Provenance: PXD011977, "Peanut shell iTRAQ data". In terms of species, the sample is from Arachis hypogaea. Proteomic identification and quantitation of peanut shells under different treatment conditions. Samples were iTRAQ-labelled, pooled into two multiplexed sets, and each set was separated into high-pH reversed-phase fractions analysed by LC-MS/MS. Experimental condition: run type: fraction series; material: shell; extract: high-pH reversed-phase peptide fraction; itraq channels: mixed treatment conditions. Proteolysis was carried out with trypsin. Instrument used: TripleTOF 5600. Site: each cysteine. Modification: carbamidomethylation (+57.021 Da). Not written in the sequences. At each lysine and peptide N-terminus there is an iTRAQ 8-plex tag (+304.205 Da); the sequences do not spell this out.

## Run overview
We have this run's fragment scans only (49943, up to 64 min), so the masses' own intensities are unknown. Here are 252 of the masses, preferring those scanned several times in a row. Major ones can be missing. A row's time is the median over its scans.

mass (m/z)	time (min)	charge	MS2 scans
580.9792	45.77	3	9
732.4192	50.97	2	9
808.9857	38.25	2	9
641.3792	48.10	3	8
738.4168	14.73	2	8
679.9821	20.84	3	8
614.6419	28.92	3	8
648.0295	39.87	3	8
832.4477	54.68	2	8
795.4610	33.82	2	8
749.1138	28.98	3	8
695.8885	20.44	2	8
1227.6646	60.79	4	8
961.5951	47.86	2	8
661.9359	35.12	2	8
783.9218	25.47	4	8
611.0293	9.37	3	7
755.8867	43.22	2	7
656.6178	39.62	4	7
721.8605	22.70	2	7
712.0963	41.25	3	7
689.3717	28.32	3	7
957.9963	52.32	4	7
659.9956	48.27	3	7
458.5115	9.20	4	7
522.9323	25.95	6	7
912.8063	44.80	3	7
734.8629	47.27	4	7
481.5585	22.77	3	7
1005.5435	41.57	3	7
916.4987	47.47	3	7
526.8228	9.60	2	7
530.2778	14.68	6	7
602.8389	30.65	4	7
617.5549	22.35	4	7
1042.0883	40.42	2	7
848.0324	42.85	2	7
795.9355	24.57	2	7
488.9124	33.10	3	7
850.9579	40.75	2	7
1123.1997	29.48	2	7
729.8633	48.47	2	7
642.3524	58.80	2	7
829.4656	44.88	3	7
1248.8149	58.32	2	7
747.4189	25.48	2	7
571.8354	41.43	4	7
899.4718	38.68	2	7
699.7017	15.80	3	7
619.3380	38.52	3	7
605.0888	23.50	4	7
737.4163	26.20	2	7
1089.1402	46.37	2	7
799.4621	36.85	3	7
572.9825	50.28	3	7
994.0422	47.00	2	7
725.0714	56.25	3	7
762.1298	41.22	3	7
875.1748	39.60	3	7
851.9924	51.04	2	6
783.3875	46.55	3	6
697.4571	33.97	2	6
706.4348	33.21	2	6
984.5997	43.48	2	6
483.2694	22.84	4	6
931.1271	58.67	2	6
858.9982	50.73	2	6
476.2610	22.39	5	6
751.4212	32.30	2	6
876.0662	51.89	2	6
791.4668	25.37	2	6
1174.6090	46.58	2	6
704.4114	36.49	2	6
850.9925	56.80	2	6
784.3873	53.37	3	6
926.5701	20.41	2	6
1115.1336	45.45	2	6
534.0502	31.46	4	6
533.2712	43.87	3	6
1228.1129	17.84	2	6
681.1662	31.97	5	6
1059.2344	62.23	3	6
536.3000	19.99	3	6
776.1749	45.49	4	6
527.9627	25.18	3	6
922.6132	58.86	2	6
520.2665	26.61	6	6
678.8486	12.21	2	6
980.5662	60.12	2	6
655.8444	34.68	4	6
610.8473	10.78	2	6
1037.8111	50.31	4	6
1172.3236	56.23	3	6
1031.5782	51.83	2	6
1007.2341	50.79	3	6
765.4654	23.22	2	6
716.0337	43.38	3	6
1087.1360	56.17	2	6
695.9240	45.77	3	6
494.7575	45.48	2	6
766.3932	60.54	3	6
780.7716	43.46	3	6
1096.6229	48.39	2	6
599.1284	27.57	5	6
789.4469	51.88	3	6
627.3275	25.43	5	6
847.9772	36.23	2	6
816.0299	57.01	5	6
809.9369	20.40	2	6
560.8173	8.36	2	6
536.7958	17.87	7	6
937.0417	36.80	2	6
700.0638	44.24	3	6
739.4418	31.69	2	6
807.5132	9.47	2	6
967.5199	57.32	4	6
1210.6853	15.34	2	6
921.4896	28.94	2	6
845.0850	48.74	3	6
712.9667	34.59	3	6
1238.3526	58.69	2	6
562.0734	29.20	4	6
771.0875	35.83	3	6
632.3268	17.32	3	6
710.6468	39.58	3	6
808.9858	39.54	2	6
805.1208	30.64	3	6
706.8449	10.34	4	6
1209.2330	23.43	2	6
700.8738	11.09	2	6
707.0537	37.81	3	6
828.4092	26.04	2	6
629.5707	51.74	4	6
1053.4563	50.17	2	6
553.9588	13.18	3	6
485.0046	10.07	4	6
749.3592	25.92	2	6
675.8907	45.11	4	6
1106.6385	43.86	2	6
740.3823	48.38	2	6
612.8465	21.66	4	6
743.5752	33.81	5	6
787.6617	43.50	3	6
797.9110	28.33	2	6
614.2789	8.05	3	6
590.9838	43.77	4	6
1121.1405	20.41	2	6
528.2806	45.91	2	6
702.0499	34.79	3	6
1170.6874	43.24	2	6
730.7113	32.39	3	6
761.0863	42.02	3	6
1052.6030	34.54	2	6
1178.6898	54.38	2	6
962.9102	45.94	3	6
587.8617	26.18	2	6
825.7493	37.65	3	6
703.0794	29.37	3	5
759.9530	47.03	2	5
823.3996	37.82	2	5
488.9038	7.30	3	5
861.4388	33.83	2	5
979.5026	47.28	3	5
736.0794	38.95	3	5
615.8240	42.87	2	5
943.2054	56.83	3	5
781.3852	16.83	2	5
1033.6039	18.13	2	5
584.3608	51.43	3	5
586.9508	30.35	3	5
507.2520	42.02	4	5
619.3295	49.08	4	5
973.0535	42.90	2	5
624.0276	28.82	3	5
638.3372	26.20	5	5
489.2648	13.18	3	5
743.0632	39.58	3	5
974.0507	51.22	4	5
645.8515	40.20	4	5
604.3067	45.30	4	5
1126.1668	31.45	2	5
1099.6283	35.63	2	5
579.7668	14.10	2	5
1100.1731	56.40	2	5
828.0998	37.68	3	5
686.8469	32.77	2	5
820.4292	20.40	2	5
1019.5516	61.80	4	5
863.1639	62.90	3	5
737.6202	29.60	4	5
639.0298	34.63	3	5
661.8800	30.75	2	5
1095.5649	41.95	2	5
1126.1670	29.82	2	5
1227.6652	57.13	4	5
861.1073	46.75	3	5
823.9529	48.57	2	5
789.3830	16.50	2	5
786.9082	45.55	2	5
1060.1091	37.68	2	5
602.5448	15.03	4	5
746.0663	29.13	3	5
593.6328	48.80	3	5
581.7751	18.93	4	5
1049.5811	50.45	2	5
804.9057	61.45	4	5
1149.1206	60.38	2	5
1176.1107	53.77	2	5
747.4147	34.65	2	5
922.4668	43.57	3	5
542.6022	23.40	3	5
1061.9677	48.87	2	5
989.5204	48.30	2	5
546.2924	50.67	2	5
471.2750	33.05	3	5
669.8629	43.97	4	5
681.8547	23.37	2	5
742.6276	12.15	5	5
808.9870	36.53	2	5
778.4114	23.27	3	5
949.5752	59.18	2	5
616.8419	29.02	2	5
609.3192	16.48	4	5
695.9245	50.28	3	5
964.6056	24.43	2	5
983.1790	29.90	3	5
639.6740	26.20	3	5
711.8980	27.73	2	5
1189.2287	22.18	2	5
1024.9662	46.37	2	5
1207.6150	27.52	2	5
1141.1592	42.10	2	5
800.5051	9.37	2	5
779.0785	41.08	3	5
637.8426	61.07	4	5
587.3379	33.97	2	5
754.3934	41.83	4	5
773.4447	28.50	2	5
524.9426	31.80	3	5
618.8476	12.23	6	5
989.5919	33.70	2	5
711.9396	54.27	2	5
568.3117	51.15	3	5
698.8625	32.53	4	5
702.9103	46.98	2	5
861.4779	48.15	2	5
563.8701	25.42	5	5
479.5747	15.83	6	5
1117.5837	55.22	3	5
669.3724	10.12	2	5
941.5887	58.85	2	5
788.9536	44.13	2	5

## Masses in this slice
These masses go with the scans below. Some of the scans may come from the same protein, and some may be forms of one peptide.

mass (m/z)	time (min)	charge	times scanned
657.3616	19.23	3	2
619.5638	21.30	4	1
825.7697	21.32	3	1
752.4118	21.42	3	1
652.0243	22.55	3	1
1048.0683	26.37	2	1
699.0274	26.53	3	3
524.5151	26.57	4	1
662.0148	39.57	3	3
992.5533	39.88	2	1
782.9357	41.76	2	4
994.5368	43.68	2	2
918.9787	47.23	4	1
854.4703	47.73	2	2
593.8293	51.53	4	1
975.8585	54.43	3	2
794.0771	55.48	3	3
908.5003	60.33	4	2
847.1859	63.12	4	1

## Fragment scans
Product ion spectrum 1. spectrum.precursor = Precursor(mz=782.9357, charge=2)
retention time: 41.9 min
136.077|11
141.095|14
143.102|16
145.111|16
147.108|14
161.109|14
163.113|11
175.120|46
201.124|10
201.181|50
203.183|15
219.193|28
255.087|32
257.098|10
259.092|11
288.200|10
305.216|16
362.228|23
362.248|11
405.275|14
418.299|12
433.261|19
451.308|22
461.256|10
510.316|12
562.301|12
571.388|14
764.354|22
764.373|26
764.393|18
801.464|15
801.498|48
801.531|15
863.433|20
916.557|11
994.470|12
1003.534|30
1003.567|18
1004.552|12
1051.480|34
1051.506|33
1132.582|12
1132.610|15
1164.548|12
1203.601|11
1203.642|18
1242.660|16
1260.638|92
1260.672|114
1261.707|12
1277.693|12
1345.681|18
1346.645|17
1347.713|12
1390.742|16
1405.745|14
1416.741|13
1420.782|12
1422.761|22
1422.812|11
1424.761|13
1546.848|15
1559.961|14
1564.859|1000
Call: GAESDVMGLLLR
Certainty: 90%
From: ATP-dependent Clp protease proteolytic subunit (Ahy_Scaffold1g107334, A0A444WVF1)
Assigned peaks:
175.120 y1 +R
288.200 y2 +L
571.388 y5 +GLL
801.498 y7 +VM
1003.567 y9 +SD
1132.610 y10 +E
1203.642 y11 +A
362.228 b1 +G
764.373 b5
863.433 b6 +V
994.470 b7 +M
1051.506 b8 +G
1277.693 b10 +LL
1390.742 b11 +L
405.275 a2
1564.859 p

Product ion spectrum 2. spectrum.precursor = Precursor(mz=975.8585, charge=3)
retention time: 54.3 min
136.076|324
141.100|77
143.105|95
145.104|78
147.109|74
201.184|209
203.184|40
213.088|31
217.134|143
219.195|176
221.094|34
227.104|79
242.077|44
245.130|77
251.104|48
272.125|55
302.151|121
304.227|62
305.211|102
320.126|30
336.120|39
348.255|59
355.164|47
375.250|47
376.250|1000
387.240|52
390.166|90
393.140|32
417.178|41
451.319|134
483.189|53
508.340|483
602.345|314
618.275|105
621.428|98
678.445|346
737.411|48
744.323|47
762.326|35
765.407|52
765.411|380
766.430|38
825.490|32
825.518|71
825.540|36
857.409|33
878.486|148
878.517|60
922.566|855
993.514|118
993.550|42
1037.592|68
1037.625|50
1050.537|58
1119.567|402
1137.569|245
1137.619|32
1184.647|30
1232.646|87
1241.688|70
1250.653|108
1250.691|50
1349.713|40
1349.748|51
Call: unidentified

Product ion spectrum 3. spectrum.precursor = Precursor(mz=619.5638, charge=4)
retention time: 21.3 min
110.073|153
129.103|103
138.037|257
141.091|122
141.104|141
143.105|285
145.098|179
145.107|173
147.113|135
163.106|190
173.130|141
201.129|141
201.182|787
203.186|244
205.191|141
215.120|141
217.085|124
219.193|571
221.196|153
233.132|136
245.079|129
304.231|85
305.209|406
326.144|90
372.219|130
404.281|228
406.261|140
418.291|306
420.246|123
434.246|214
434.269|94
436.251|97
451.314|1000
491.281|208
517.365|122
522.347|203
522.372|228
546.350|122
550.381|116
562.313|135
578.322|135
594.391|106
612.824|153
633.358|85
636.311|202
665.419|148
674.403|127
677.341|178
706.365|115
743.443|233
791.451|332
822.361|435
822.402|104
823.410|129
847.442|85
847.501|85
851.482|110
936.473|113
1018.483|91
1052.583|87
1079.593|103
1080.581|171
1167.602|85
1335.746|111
Call: DASFTISDNQIQGEDVK
Certainty: 90%
From: Glycosyl hydrolase family 13 catalytic domain-containing protein (Ahy_A09g042770, A0A445BGR2)
Assigned peaks:
451.314 y1 +K
550.381 y2 +V
665.419 y3 +D
851.482 y5 +GE
420.246 b1 +D
491.281 b2 +A
578.322 b3 +S

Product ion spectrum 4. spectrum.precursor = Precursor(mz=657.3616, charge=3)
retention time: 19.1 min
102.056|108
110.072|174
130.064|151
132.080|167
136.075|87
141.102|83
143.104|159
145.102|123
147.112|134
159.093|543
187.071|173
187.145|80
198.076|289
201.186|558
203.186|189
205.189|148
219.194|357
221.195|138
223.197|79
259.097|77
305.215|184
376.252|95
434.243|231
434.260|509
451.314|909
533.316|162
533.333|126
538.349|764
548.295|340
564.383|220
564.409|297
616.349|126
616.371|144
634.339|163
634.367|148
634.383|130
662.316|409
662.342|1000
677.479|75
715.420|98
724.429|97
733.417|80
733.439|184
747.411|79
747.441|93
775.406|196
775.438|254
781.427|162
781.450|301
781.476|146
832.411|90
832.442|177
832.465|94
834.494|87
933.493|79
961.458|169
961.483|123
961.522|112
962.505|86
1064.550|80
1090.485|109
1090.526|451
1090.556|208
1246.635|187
Call: ENNIGEEVGWSK
Certainty: 99%
From: Transmembrane protein (Ahy_A09g046027, A0A445BNR9)
Assigned peaks:
451.314 y1 +K
538.349 y2 +S
724.429 y3 +W
781.450 y4 +G
434.260 b1 +E
548.295 b2 +N
662.342 b3 +N
775.438 b4 +I
832.442 b5 +G
961.483 b6 +E
1090.526 b7 +E
1246.635 b9 +VG
634.339 a3
933.493 a6
187.071 int. GE
102.056 E immonium
159.093 W immonium

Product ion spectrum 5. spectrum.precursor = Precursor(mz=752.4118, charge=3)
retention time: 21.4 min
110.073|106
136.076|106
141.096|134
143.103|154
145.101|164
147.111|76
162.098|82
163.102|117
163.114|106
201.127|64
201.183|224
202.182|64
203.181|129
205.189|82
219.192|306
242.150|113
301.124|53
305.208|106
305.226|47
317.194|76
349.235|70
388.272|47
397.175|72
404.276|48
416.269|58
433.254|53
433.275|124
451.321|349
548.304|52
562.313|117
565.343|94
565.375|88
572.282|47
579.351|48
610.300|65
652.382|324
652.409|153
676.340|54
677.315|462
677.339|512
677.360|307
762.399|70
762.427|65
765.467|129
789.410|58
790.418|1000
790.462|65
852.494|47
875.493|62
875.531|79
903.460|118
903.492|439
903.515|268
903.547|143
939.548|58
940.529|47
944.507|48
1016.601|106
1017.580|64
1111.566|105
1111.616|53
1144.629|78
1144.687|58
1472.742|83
Call: QEDLILQGDSSISNK
Certainty: 99%
From: Legume lectin domain-containing protein (Ahy_A07g036498, A0A445CGD5)
Assigned peaks:
451.321 y1 +K
652.382 y3 +SN
765.467 y4 +I
852.494 y5 +S
939.548 y6 +S
433.275 b1 +Q
562.313 b2 +E
677.339 b3 +D
790.418 b4 +L
903.515 b5 +I
1016.601 b6 +L
1144.629 b7 +Q
903.460 y14-NH3^2+
1472.742 b11-H2O
762.427 a4

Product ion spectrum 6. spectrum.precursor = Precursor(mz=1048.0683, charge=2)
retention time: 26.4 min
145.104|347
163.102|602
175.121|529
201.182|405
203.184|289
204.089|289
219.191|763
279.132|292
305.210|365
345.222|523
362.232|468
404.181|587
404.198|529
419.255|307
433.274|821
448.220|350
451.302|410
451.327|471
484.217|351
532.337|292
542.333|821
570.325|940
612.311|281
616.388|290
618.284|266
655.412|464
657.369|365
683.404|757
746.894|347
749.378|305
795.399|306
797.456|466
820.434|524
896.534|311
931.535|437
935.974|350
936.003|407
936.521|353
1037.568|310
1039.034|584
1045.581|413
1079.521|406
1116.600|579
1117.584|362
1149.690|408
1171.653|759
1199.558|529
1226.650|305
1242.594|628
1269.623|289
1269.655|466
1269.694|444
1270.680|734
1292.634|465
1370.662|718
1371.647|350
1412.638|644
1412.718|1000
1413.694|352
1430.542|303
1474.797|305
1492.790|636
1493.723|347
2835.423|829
Call: GAHLGGVYGLTFVDNDR
Certainty: 99%
From: Uncharacterized protein (Ahy_A09g042154, A0A445BEX1)
Assigned peaks:
175.121 y1 +R
404.181 y3 +ND
618.284 y5 +VD
1199.558 y10
362.232 b1 +G
433.274 b2 +A
570.325 b3 +H
683.404 b4 +L
797.456 b6 +GG
896.534 b7 +V
1116.600 b9 +YG
542.333 a3
655.412 a4
1039.034 p-H2O^2+
305.210 cleaved tag

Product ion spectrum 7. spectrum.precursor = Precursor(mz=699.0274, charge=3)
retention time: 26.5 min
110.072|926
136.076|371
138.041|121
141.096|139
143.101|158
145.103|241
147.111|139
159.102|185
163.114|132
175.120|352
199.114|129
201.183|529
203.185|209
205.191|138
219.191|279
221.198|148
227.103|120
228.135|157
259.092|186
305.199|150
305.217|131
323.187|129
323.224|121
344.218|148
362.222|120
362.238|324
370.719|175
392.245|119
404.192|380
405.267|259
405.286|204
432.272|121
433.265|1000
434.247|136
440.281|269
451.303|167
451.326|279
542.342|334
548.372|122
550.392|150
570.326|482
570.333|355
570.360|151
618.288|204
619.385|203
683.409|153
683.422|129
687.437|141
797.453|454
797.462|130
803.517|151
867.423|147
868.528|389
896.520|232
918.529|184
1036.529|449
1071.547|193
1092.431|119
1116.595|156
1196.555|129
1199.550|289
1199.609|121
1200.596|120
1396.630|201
The same neutral mass as scan 6, at another charge and at about the same time. Recurring here: that scan's b4, b6, b7, b9, y1, y3, y5 and y10.
Call: GAHLGGVYGLTFVDNDR
Certainty: 99%
From: Uncharacterized protein (Ahy_A09g042154, A0A445BEX1)
Assigned peaks:
175.120 y1 +R
404.192 y3 +ND
618.288 y5 +VD
1199.550 y10
867.423 y16^2+
362.238 b1 +G
433.265 b2 +A
570.333 b3 +H
683.409 b4 +L
370.719 b5^2+ +G
797.453 b6 +G
896.520 b7 +V
1116.595 b9 +YG
405.267 a2
542.342 a3
868.528 a7
228.135 int. LGG
110.072 H immonium
136.076 Y immonium

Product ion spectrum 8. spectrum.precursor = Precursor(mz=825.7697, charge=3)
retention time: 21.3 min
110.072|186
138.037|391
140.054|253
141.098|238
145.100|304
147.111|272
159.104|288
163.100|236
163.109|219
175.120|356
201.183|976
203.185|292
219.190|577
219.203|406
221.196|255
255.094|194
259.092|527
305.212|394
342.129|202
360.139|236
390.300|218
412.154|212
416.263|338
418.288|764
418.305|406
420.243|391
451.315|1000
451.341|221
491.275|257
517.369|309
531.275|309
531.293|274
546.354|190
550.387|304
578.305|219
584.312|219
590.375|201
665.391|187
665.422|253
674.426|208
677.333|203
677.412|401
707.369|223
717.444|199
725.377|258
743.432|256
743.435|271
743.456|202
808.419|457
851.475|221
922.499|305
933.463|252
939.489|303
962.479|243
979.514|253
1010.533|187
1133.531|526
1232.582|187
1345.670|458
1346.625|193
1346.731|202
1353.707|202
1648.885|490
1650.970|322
Same neutral mass as scan 3, in a different charge state and at about the same time. The peaks in common include scan 3's b1, b2, y1, y2, y3 and y5.
Call: DASFTISDNQIQGEDVK
Certainty: 99%
From: Glycosyl hydrolase family 13 catalytic domain-containing protein (Ahy_A09g042770, A0A445BGR2)
Assigned peaks:
451.315 y1 +K
550.387 y2 +V
665.422 y3 +D
851.475 y5 +GE
420.243 b1 +D
491.275 b2 +A
578.305 b3 +S
725.377 b4 +F
707.369 b4-H2O
808.419 b5-H2O
305.212 cleaved tag

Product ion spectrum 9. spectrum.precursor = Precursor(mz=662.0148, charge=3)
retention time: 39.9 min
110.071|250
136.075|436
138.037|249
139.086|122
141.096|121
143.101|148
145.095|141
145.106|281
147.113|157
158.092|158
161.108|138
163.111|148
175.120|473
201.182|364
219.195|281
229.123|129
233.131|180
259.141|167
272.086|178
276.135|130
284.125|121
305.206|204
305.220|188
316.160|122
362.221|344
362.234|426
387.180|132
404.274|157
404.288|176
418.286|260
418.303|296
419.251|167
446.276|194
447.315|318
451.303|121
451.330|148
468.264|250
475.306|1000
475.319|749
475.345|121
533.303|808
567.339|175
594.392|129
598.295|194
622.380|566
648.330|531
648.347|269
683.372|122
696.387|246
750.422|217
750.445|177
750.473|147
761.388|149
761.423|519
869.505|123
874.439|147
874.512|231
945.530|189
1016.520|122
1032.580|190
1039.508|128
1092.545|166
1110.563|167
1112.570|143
Call: GLFQSDSALLDSVATR
Certainty: 99%
From: Peroxidase (Ahy_A03g015616, A0A445E0U7)
Assigned peaks:
175.120 y1 +R
446.276 y4 +VAT
533.303 y5 +S
648.330 y6 +D
761.423 y7 +L
874.512 y8 +L
945.530 y9 +A
1032.580 y10 +S
362.234 b1 +G
475.319 b2 +L
622.380 b3 +F
750.445 b4 +Q
1110.563 b8
158.092 y1-NH3
259.141 y2-NH3
316.160 y6-NH3^2+
1092.545 b8-H2O
447.315 a2
594.392 a3
276.135 int. FQ

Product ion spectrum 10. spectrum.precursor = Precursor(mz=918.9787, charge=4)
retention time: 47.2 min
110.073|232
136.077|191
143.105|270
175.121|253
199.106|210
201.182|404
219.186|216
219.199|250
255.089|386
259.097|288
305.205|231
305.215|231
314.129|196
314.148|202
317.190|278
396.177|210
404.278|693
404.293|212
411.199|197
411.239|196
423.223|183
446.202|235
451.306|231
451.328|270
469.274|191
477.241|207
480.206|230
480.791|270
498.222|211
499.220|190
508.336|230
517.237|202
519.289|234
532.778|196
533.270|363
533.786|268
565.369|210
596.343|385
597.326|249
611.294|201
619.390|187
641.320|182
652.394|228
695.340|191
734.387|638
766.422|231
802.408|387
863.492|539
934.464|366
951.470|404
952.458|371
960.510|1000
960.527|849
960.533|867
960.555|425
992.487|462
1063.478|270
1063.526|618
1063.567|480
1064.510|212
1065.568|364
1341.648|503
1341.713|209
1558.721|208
Call: VSQNGSNAPGDGFAFFIAPTDTTIPPNSGGK
Certainty: 90%
From: Legume lectin domain-containing protein (Ahy_A07g036498, A0A445CGD5)
Assigned peaks:
508.336 y2 +GK
565.369 y3 +G
652.394 y4 +S
766.422 y5 +N
863.492 y6 +P
960.533 y7 +P
960.527 y16^2+
1341.713 y24^2+
404.278 b1 +V
305.215 cleaved tag

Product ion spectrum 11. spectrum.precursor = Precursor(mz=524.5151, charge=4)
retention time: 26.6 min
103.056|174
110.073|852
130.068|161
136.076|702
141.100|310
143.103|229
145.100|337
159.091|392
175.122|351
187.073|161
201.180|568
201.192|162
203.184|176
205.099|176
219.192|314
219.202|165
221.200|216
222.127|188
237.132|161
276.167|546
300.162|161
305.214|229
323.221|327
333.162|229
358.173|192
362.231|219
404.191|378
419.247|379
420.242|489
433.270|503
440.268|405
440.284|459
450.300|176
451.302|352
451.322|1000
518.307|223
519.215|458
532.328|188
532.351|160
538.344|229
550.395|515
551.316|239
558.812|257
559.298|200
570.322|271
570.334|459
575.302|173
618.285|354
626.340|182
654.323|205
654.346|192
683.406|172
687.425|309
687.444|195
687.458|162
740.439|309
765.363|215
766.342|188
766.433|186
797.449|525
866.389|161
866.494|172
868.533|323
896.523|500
Same neutral mass as scan 7, in a different charge state and at about the same time. Recurring here: that scan's b2, b3, b4, b6, b7, y1, y3 and y5.
Call: GAHLGGVYGLTFVDNDR
Certainty: 99%
From: Uncharacterized protein (Ahy_A09g042154, A0A445BEX1)
Assigned peaks:
175.122 y1 +R
404.191 y3 +ND
519.215 y4 +D
618.285 y5 +V
765.363 y6 +F
866.389 y7 +T
362.231 b1 +G
433.270 b2 +A
570.334 b3 +H
683.406 b4 +L
740.439 b5 +G
797.449 b6 +G
896.523 b7 +V
558.812 b9^2+ +YG
868.533 a7
110.073 H immonium
136.076 Y immonium
305.214 cleaved tag

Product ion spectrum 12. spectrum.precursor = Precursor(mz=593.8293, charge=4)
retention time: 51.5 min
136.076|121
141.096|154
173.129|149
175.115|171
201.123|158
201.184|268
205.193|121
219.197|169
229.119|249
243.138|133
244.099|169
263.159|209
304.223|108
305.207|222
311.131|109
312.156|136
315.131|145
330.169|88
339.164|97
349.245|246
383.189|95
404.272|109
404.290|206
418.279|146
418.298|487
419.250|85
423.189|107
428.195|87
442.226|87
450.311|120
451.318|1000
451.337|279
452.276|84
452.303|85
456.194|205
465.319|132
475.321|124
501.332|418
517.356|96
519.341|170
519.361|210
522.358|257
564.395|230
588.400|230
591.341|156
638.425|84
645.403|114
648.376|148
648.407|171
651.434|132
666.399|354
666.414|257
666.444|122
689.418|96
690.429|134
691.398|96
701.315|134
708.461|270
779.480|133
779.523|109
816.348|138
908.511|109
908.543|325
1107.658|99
Call: ITFLEAQDITDLGSLK
Certainty: 99%
From: PsbP C-terminal domain-containing protein (DS421_19g653400, A0A6B9V8C9)
Assigned peaks:
451.318 y1 +K
564.395 y2 +L
651.434 y3 +S
708.461 y4 +G
418.298 b1 +I
519.341 b2 +T
666.414 b3 +F
908.543 b5 +LE
501.332 b2-H2O
648.407 b3-H2O
638.425 a3
312.156 int. DIT-H2O
315.131 int. AQD
330.169 int. DIT

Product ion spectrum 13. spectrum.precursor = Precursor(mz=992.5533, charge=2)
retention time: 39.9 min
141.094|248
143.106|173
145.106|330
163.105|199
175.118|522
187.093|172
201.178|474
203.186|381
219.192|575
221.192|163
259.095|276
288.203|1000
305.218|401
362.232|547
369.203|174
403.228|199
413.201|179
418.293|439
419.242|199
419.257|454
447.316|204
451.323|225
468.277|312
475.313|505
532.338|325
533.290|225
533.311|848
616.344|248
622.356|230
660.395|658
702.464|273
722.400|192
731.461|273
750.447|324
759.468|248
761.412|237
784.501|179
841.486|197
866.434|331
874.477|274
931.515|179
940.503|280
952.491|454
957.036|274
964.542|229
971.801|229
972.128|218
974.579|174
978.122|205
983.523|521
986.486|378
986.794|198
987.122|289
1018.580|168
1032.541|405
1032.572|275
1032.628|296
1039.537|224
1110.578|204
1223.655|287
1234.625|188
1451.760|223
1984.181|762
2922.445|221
The same neutral mass as scan 9, in a different charge state and at about the same time. Shared peaks include that scan's b1, b2, b4, b8, y1, y5, y7 and y10.
Call: GLFQSDSALLDSVATR
Certainty: 99%
From: Peroxidase (Ahy_A03g015616, A0A445E0U7)
Assigned peaks:
175.118 y1 +R
533.311 y5
761.412 y7 +LD
1032.572 y10 +SAL
1234.625 y12 +SD
362.232 b1 +G
475.313 b2 +L
750.447 b4 +FQ
952.491 b6 +SD
1039.537 b7 +S
1110.578 b8 +A
1223.655 b9 +L
1451.760 b11 +LD
447.316 a2
983.523 p-H2O^2+

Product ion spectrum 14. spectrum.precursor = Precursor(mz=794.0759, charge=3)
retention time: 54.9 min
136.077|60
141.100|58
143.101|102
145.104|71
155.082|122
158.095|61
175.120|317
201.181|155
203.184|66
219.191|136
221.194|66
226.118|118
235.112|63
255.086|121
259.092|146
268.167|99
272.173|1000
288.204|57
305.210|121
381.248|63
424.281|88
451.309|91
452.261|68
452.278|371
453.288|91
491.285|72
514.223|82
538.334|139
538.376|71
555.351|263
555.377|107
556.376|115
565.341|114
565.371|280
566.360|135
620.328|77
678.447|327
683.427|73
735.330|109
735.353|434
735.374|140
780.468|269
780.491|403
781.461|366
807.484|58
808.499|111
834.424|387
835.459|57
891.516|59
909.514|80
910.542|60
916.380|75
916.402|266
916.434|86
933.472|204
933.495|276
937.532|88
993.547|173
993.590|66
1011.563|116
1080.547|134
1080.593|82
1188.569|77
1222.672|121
Call: WEDVVFIPPGFDVSTDPR
Certainty: 90%
From: Protein TIC 22-like, chloroplastic (Ahy_B03g068746, A0A445AAP5)
Assigned peaks:
175.120 y1 +R
272.173 y2 +P
491.285 b1 +W
620.328 b2 +E
735.353 b3 +D
834.424 b4 +V
933.495 b5 +V
1080.547 b6 +F
158.095 y1-NH3
514.223 int. PPGFD
305.210 cleaved tag
Probably mixed in: FLLEEGLDFTEPQPGLLR (3+, m/z 793.44): b3 678.447, y7 780.468, b4 807.484, b6 993.547

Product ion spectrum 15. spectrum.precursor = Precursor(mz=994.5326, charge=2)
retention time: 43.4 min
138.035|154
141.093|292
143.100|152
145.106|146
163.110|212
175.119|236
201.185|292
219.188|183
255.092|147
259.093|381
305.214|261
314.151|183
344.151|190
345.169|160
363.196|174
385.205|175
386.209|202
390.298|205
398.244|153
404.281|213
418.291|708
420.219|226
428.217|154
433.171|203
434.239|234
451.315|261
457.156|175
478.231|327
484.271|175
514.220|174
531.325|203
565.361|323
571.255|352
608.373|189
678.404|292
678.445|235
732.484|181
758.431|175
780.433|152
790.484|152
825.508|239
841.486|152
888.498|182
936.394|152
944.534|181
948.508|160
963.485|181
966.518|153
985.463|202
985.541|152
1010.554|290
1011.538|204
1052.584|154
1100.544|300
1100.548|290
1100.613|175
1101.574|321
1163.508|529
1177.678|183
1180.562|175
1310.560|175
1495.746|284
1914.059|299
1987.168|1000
Call: LFLFPESSVADDTSR
Certainty: 99%
From: PB1 domain-containing protein (Ahy_A03g011719, A0A445DRN3)
Assigned peaks:
175.119 y1 +R
363.196 y3 +TS
478.231 y4 +D
1163.508 y11
1310.560 y12 +F
418.291 b1 +L
565.361 b2 +F
678.445 b3 +L
825.508 b4 +F
390.298 a1

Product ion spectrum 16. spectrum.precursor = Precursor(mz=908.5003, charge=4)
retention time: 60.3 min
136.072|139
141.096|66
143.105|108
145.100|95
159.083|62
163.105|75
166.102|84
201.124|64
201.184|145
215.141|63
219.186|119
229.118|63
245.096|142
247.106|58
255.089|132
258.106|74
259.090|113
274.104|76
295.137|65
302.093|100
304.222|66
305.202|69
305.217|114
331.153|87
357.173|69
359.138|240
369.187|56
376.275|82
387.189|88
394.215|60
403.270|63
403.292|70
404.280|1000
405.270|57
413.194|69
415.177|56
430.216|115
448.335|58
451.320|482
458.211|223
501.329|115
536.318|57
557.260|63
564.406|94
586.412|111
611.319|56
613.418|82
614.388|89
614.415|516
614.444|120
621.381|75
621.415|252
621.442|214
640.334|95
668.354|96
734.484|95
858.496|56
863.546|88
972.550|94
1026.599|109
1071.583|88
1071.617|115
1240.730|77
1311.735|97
Call: VPIPM(ox)NVYTIDDALSADIAADVYEIGIK
Certainty: 90%
From: Probable 6-phosphogluconolactonase (Ahy_A08g037935, A0A445BSF3)
Assigned peaks:
451.320 y1 +K
564.406 y2 +I
621.415 y3 +G
863.546 y5 +EI
1026.599 y6 +Y
1240.730 y8 +DV
1311.735 y9 +A
404.280 b1 +V
501.329 b2 +P
614.415 b3 +I
858.496 b5 +PM(ox)
972.550 b6 +N
1071.617 b7 +V
586.412 a3
201.124 int. LS
229.118 int. ID
245.096 int. PM(ox)
258.106 int. AAD
274.104 int. SAD
357.173 int. AADV
359.138 int. PM(ox)N

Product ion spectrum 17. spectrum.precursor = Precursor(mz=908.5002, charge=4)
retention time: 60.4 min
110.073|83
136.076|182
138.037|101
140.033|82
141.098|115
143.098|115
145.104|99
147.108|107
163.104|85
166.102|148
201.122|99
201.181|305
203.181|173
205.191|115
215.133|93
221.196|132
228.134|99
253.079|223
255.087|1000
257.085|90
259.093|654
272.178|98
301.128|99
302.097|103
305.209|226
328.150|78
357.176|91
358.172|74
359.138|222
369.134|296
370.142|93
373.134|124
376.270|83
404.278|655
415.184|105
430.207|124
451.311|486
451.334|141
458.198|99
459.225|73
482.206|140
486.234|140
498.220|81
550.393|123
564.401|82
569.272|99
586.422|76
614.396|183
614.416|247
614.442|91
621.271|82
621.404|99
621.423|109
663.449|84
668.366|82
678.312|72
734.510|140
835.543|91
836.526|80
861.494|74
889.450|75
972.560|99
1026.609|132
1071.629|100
Same precursor as scan 16 and at about the same time. Shared peaks include that scan's b1, b3, b6, b7, y1, y2, y3 and y6.
Call: VPIPM(ox)NVYTIDDALSADIAADVYEIGIK
Certainty: 90%
From: Probable 6-phosphogluconolactonase (Ahy_A08g037935, A0A445BSF3)
Assigned peaks:
451.311 y1 +K
564.401 y2 +I
621.423 y3 +G
734.510 y4 +I
1026.609 y6 +YE
404.278 b1 +V
614.416 b3 +PI
972.560 b6 +PM(ox)N
1071.629 b7 +V
586.422 a3
302.097 int. DDA
357.176 int. AADV
359.138 int. PM(ox)N
415.184 int. IDDA
569.272 int. PIPM(ox)N
621.271 int. PM(ox)NVY
136.076 Y immonium
305.209 cleaved tag

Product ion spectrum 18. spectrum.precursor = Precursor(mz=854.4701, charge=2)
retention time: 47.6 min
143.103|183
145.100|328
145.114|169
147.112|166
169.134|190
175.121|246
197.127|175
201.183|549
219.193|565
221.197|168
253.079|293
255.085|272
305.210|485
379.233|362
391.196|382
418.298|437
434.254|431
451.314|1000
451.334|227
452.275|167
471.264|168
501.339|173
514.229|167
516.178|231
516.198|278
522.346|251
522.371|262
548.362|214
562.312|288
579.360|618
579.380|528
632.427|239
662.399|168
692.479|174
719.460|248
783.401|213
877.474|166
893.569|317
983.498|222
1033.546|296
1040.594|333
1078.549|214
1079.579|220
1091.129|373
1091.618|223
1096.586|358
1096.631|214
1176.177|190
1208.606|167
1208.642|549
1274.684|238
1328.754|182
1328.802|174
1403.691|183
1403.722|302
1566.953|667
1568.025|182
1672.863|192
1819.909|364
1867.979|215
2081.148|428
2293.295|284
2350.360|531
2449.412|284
Call: EQIMALLVDSER
Certainty: 90%
From: C2 domain-containing protein (Ahy_A03g011334, A0A445DQI9)
Assigned peaks:
175.121 y1 +R
391.196 y3 +SE
1033.546 y9
1274.684 y11 +QI
434.254 b1 +E
562.312 b2 +Q
877.474 b5 +IMA

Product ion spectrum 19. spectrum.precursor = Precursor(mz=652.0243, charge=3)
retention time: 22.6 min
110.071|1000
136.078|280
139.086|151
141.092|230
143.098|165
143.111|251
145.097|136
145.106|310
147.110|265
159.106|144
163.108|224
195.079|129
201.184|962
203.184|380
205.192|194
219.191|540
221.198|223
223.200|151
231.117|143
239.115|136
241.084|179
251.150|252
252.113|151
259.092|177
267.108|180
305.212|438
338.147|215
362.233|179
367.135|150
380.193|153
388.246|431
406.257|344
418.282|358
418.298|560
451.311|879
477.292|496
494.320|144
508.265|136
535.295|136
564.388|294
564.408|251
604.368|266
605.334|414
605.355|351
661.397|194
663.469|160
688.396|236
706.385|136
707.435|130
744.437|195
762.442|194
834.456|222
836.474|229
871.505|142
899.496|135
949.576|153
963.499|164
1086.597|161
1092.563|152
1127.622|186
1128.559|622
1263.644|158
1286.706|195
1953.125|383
Call: IWGTHNDYVLK
Certainty: 99%
From: Uncharacterized protein (Ahy_A09g042154, A0A445BEX1)
Assigned peaks:
451.311 y1 +K
564.408 y2 +L
663.469 y3 +V
418.298 b1 +I
604.368 b2 +W
661.397 b3 +G
762.442 b4 +T
899.496 b5 +H
1128.559 b7 +ND
744.437 b4-H2O
871.505 a5
367.135 int. HND
110.071 H immonium
136.078 Y immonium
305.212 cleaved tag

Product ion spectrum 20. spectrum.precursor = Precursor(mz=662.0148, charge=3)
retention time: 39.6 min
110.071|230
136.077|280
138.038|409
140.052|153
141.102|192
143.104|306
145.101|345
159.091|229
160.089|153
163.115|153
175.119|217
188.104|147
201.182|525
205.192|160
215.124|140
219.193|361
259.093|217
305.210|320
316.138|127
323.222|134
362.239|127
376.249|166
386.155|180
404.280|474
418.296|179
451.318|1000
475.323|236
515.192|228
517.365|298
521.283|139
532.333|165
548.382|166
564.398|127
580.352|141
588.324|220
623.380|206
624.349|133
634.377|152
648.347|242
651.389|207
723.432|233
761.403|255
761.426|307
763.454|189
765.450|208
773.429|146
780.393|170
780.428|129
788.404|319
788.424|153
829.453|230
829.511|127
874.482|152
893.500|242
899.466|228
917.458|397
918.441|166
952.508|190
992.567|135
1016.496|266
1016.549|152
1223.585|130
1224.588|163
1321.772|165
Same precursor as scan 9 and at about the same time. The peaks in common include that scan's b1, b2, y1 and y7.
Call: GLFQSDSALLDSVATR
Certainty: 90%
From: Peroxidase (Ahy_A03g015616, A0A445E0U7)
Assigned peaks:
175.119 y1 +R
648.347 y6
761.426 y7 +L
874.482 y8 +L
362.239 b1 +G
475.323 b2 +L
952.508 b6
215.124 y4-NH3^2+

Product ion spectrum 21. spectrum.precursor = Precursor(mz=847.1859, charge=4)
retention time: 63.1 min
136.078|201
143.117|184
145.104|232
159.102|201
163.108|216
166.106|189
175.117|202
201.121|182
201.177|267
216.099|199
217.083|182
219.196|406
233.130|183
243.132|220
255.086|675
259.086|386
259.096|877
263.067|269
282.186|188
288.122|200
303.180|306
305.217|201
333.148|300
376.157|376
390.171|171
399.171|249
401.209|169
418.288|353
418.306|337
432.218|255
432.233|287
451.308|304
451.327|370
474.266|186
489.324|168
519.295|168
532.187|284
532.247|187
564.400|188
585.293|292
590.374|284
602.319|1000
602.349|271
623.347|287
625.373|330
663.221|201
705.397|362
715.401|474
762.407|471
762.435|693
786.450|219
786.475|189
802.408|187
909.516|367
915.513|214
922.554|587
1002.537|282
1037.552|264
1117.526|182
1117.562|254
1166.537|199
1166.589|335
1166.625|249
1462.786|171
Call: LATDGFQEAIDM(ox)LESLTLDSEAIGLEQR
Certainty: 99%
From: RING-type domain-containing protein (Ahy_B10g106212, A0A444XA30)
Assigned peaks:
175.117 y1 +R
303.180 y2 +Q
432.218 y3 +E
602.319 y5 +GL
715.401 y6 +I
786.450 y7 +A
1002.537 y9 +SE
1117.562 y10 +D
418.288 b1 +L
489.324 b2 +A
590.374 b3 +T
705.397 b4 +D
762.435 b5 +G
909.516 b6 +F
1037.552 b7 +Q
1166.589 b8 +E
585.293 y5-NH3
1166.537 y21-NH3^2+

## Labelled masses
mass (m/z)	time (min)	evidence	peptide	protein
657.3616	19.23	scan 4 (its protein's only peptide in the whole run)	ENNIGEEVGWSK	Transmembrane protein (A0A445BNR9) (rests on one peptide)
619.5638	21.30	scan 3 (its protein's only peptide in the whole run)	DASFTISDNQIQGEDVK	Glycosyl hydrolase family 13 catalytic domain-containing protein (A0A445BGR2) (rests on one peptide)
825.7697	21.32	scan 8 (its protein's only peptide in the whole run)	DASFTISDNQIQGEDVK	Glycosyl hydrolase family 13 catalytic domain-containing protein (A0A445BGR2) (rests on one peptide)
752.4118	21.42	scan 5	QEDLILQGDSSISNK	Legume lectin domain-containing protein (A0A445CGD5)
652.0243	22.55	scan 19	IWGTHNDYVLK	Uncharacterized protein (A0A445BEX1)
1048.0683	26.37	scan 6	GAHLGGVYGLTFVDNDR	Uncharacterized protein (A0A445BEX1)
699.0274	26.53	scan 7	GAHLGGVYGLTFVDNDR	Uncharacterized protein (A0A445BEX1)
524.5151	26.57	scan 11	GAHLGGVYGLTFVDNDR	Uncharacterized protein (A0A445BEX1)
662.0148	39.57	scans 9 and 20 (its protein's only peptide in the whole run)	GLFQSDSALLDSVATR	Peroxidase (A0A445E0U7) (rests on one peptide)
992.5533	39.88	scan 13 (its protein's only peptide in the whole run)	GLFQSDSALLDSVATR	Peroxidase (A0A445E0U7) (rests on one peptide)
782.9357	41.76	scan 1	GAESDVMGLLLR	ATP-dependent Clp protease proteolytic subunit (A0A444WVF1)
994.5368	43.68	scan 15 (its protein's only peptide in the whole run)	LFLFPESSVADDTSR	PB1 domain-containing protein (A0A445DRN3) (rests on one peptide)
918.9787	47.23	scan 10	VSQNGSNAPGDGFAFFIAPTDTTIPPNSGGK	Legume lectin domain-containing protein (A0A445CGD5)
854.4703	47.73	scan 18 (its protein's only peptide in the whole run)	EQIMALLVDSER	C2 domain-containing protein (A0A445DQI9) (rests on one peptide)
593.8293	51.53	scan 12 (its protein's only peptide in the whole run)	ITFLEAQDITDLGSLK	PsbP C-terminal domain-containing protein (A0A6B9V8C9) (rests on one peptide)
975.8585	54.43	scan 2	unlabelled	-
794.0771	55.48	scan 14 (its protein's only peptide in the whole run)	WEDVVFIPPGFDVSTDPR	Protein TIC 22-like, chloroplastic (A0A445AAP5) (rests on one peptide)
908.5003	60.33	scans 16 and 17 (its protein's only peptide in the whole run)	VPIPM(ox)NVYTIDDALSADIAADVYEIGIK	Probable 6-phosphogluconolactonase (A0A445BSF3) (rests on one peptide)
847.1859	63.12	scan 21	LATDGFQEAIDM(ox)LESLTLDSEAIGLEQR	RING-type domain-containing protein (A0A444XA30)

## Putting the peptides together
- Scans 5 and 10: 2 peptides of Legume lectin domain-containing protein (Ahy_A07g036498, A0A445CGD5). These scans cover residues 15-29 and 77-107 of its 278 residues.
- Scans 6, 7, 11 and 19: 2 peptides of Uncharacterized protein (Ahy_A09g042154, A0A445BEX1). These scans cover residues 153-163 and 658-674 of its 692 residues.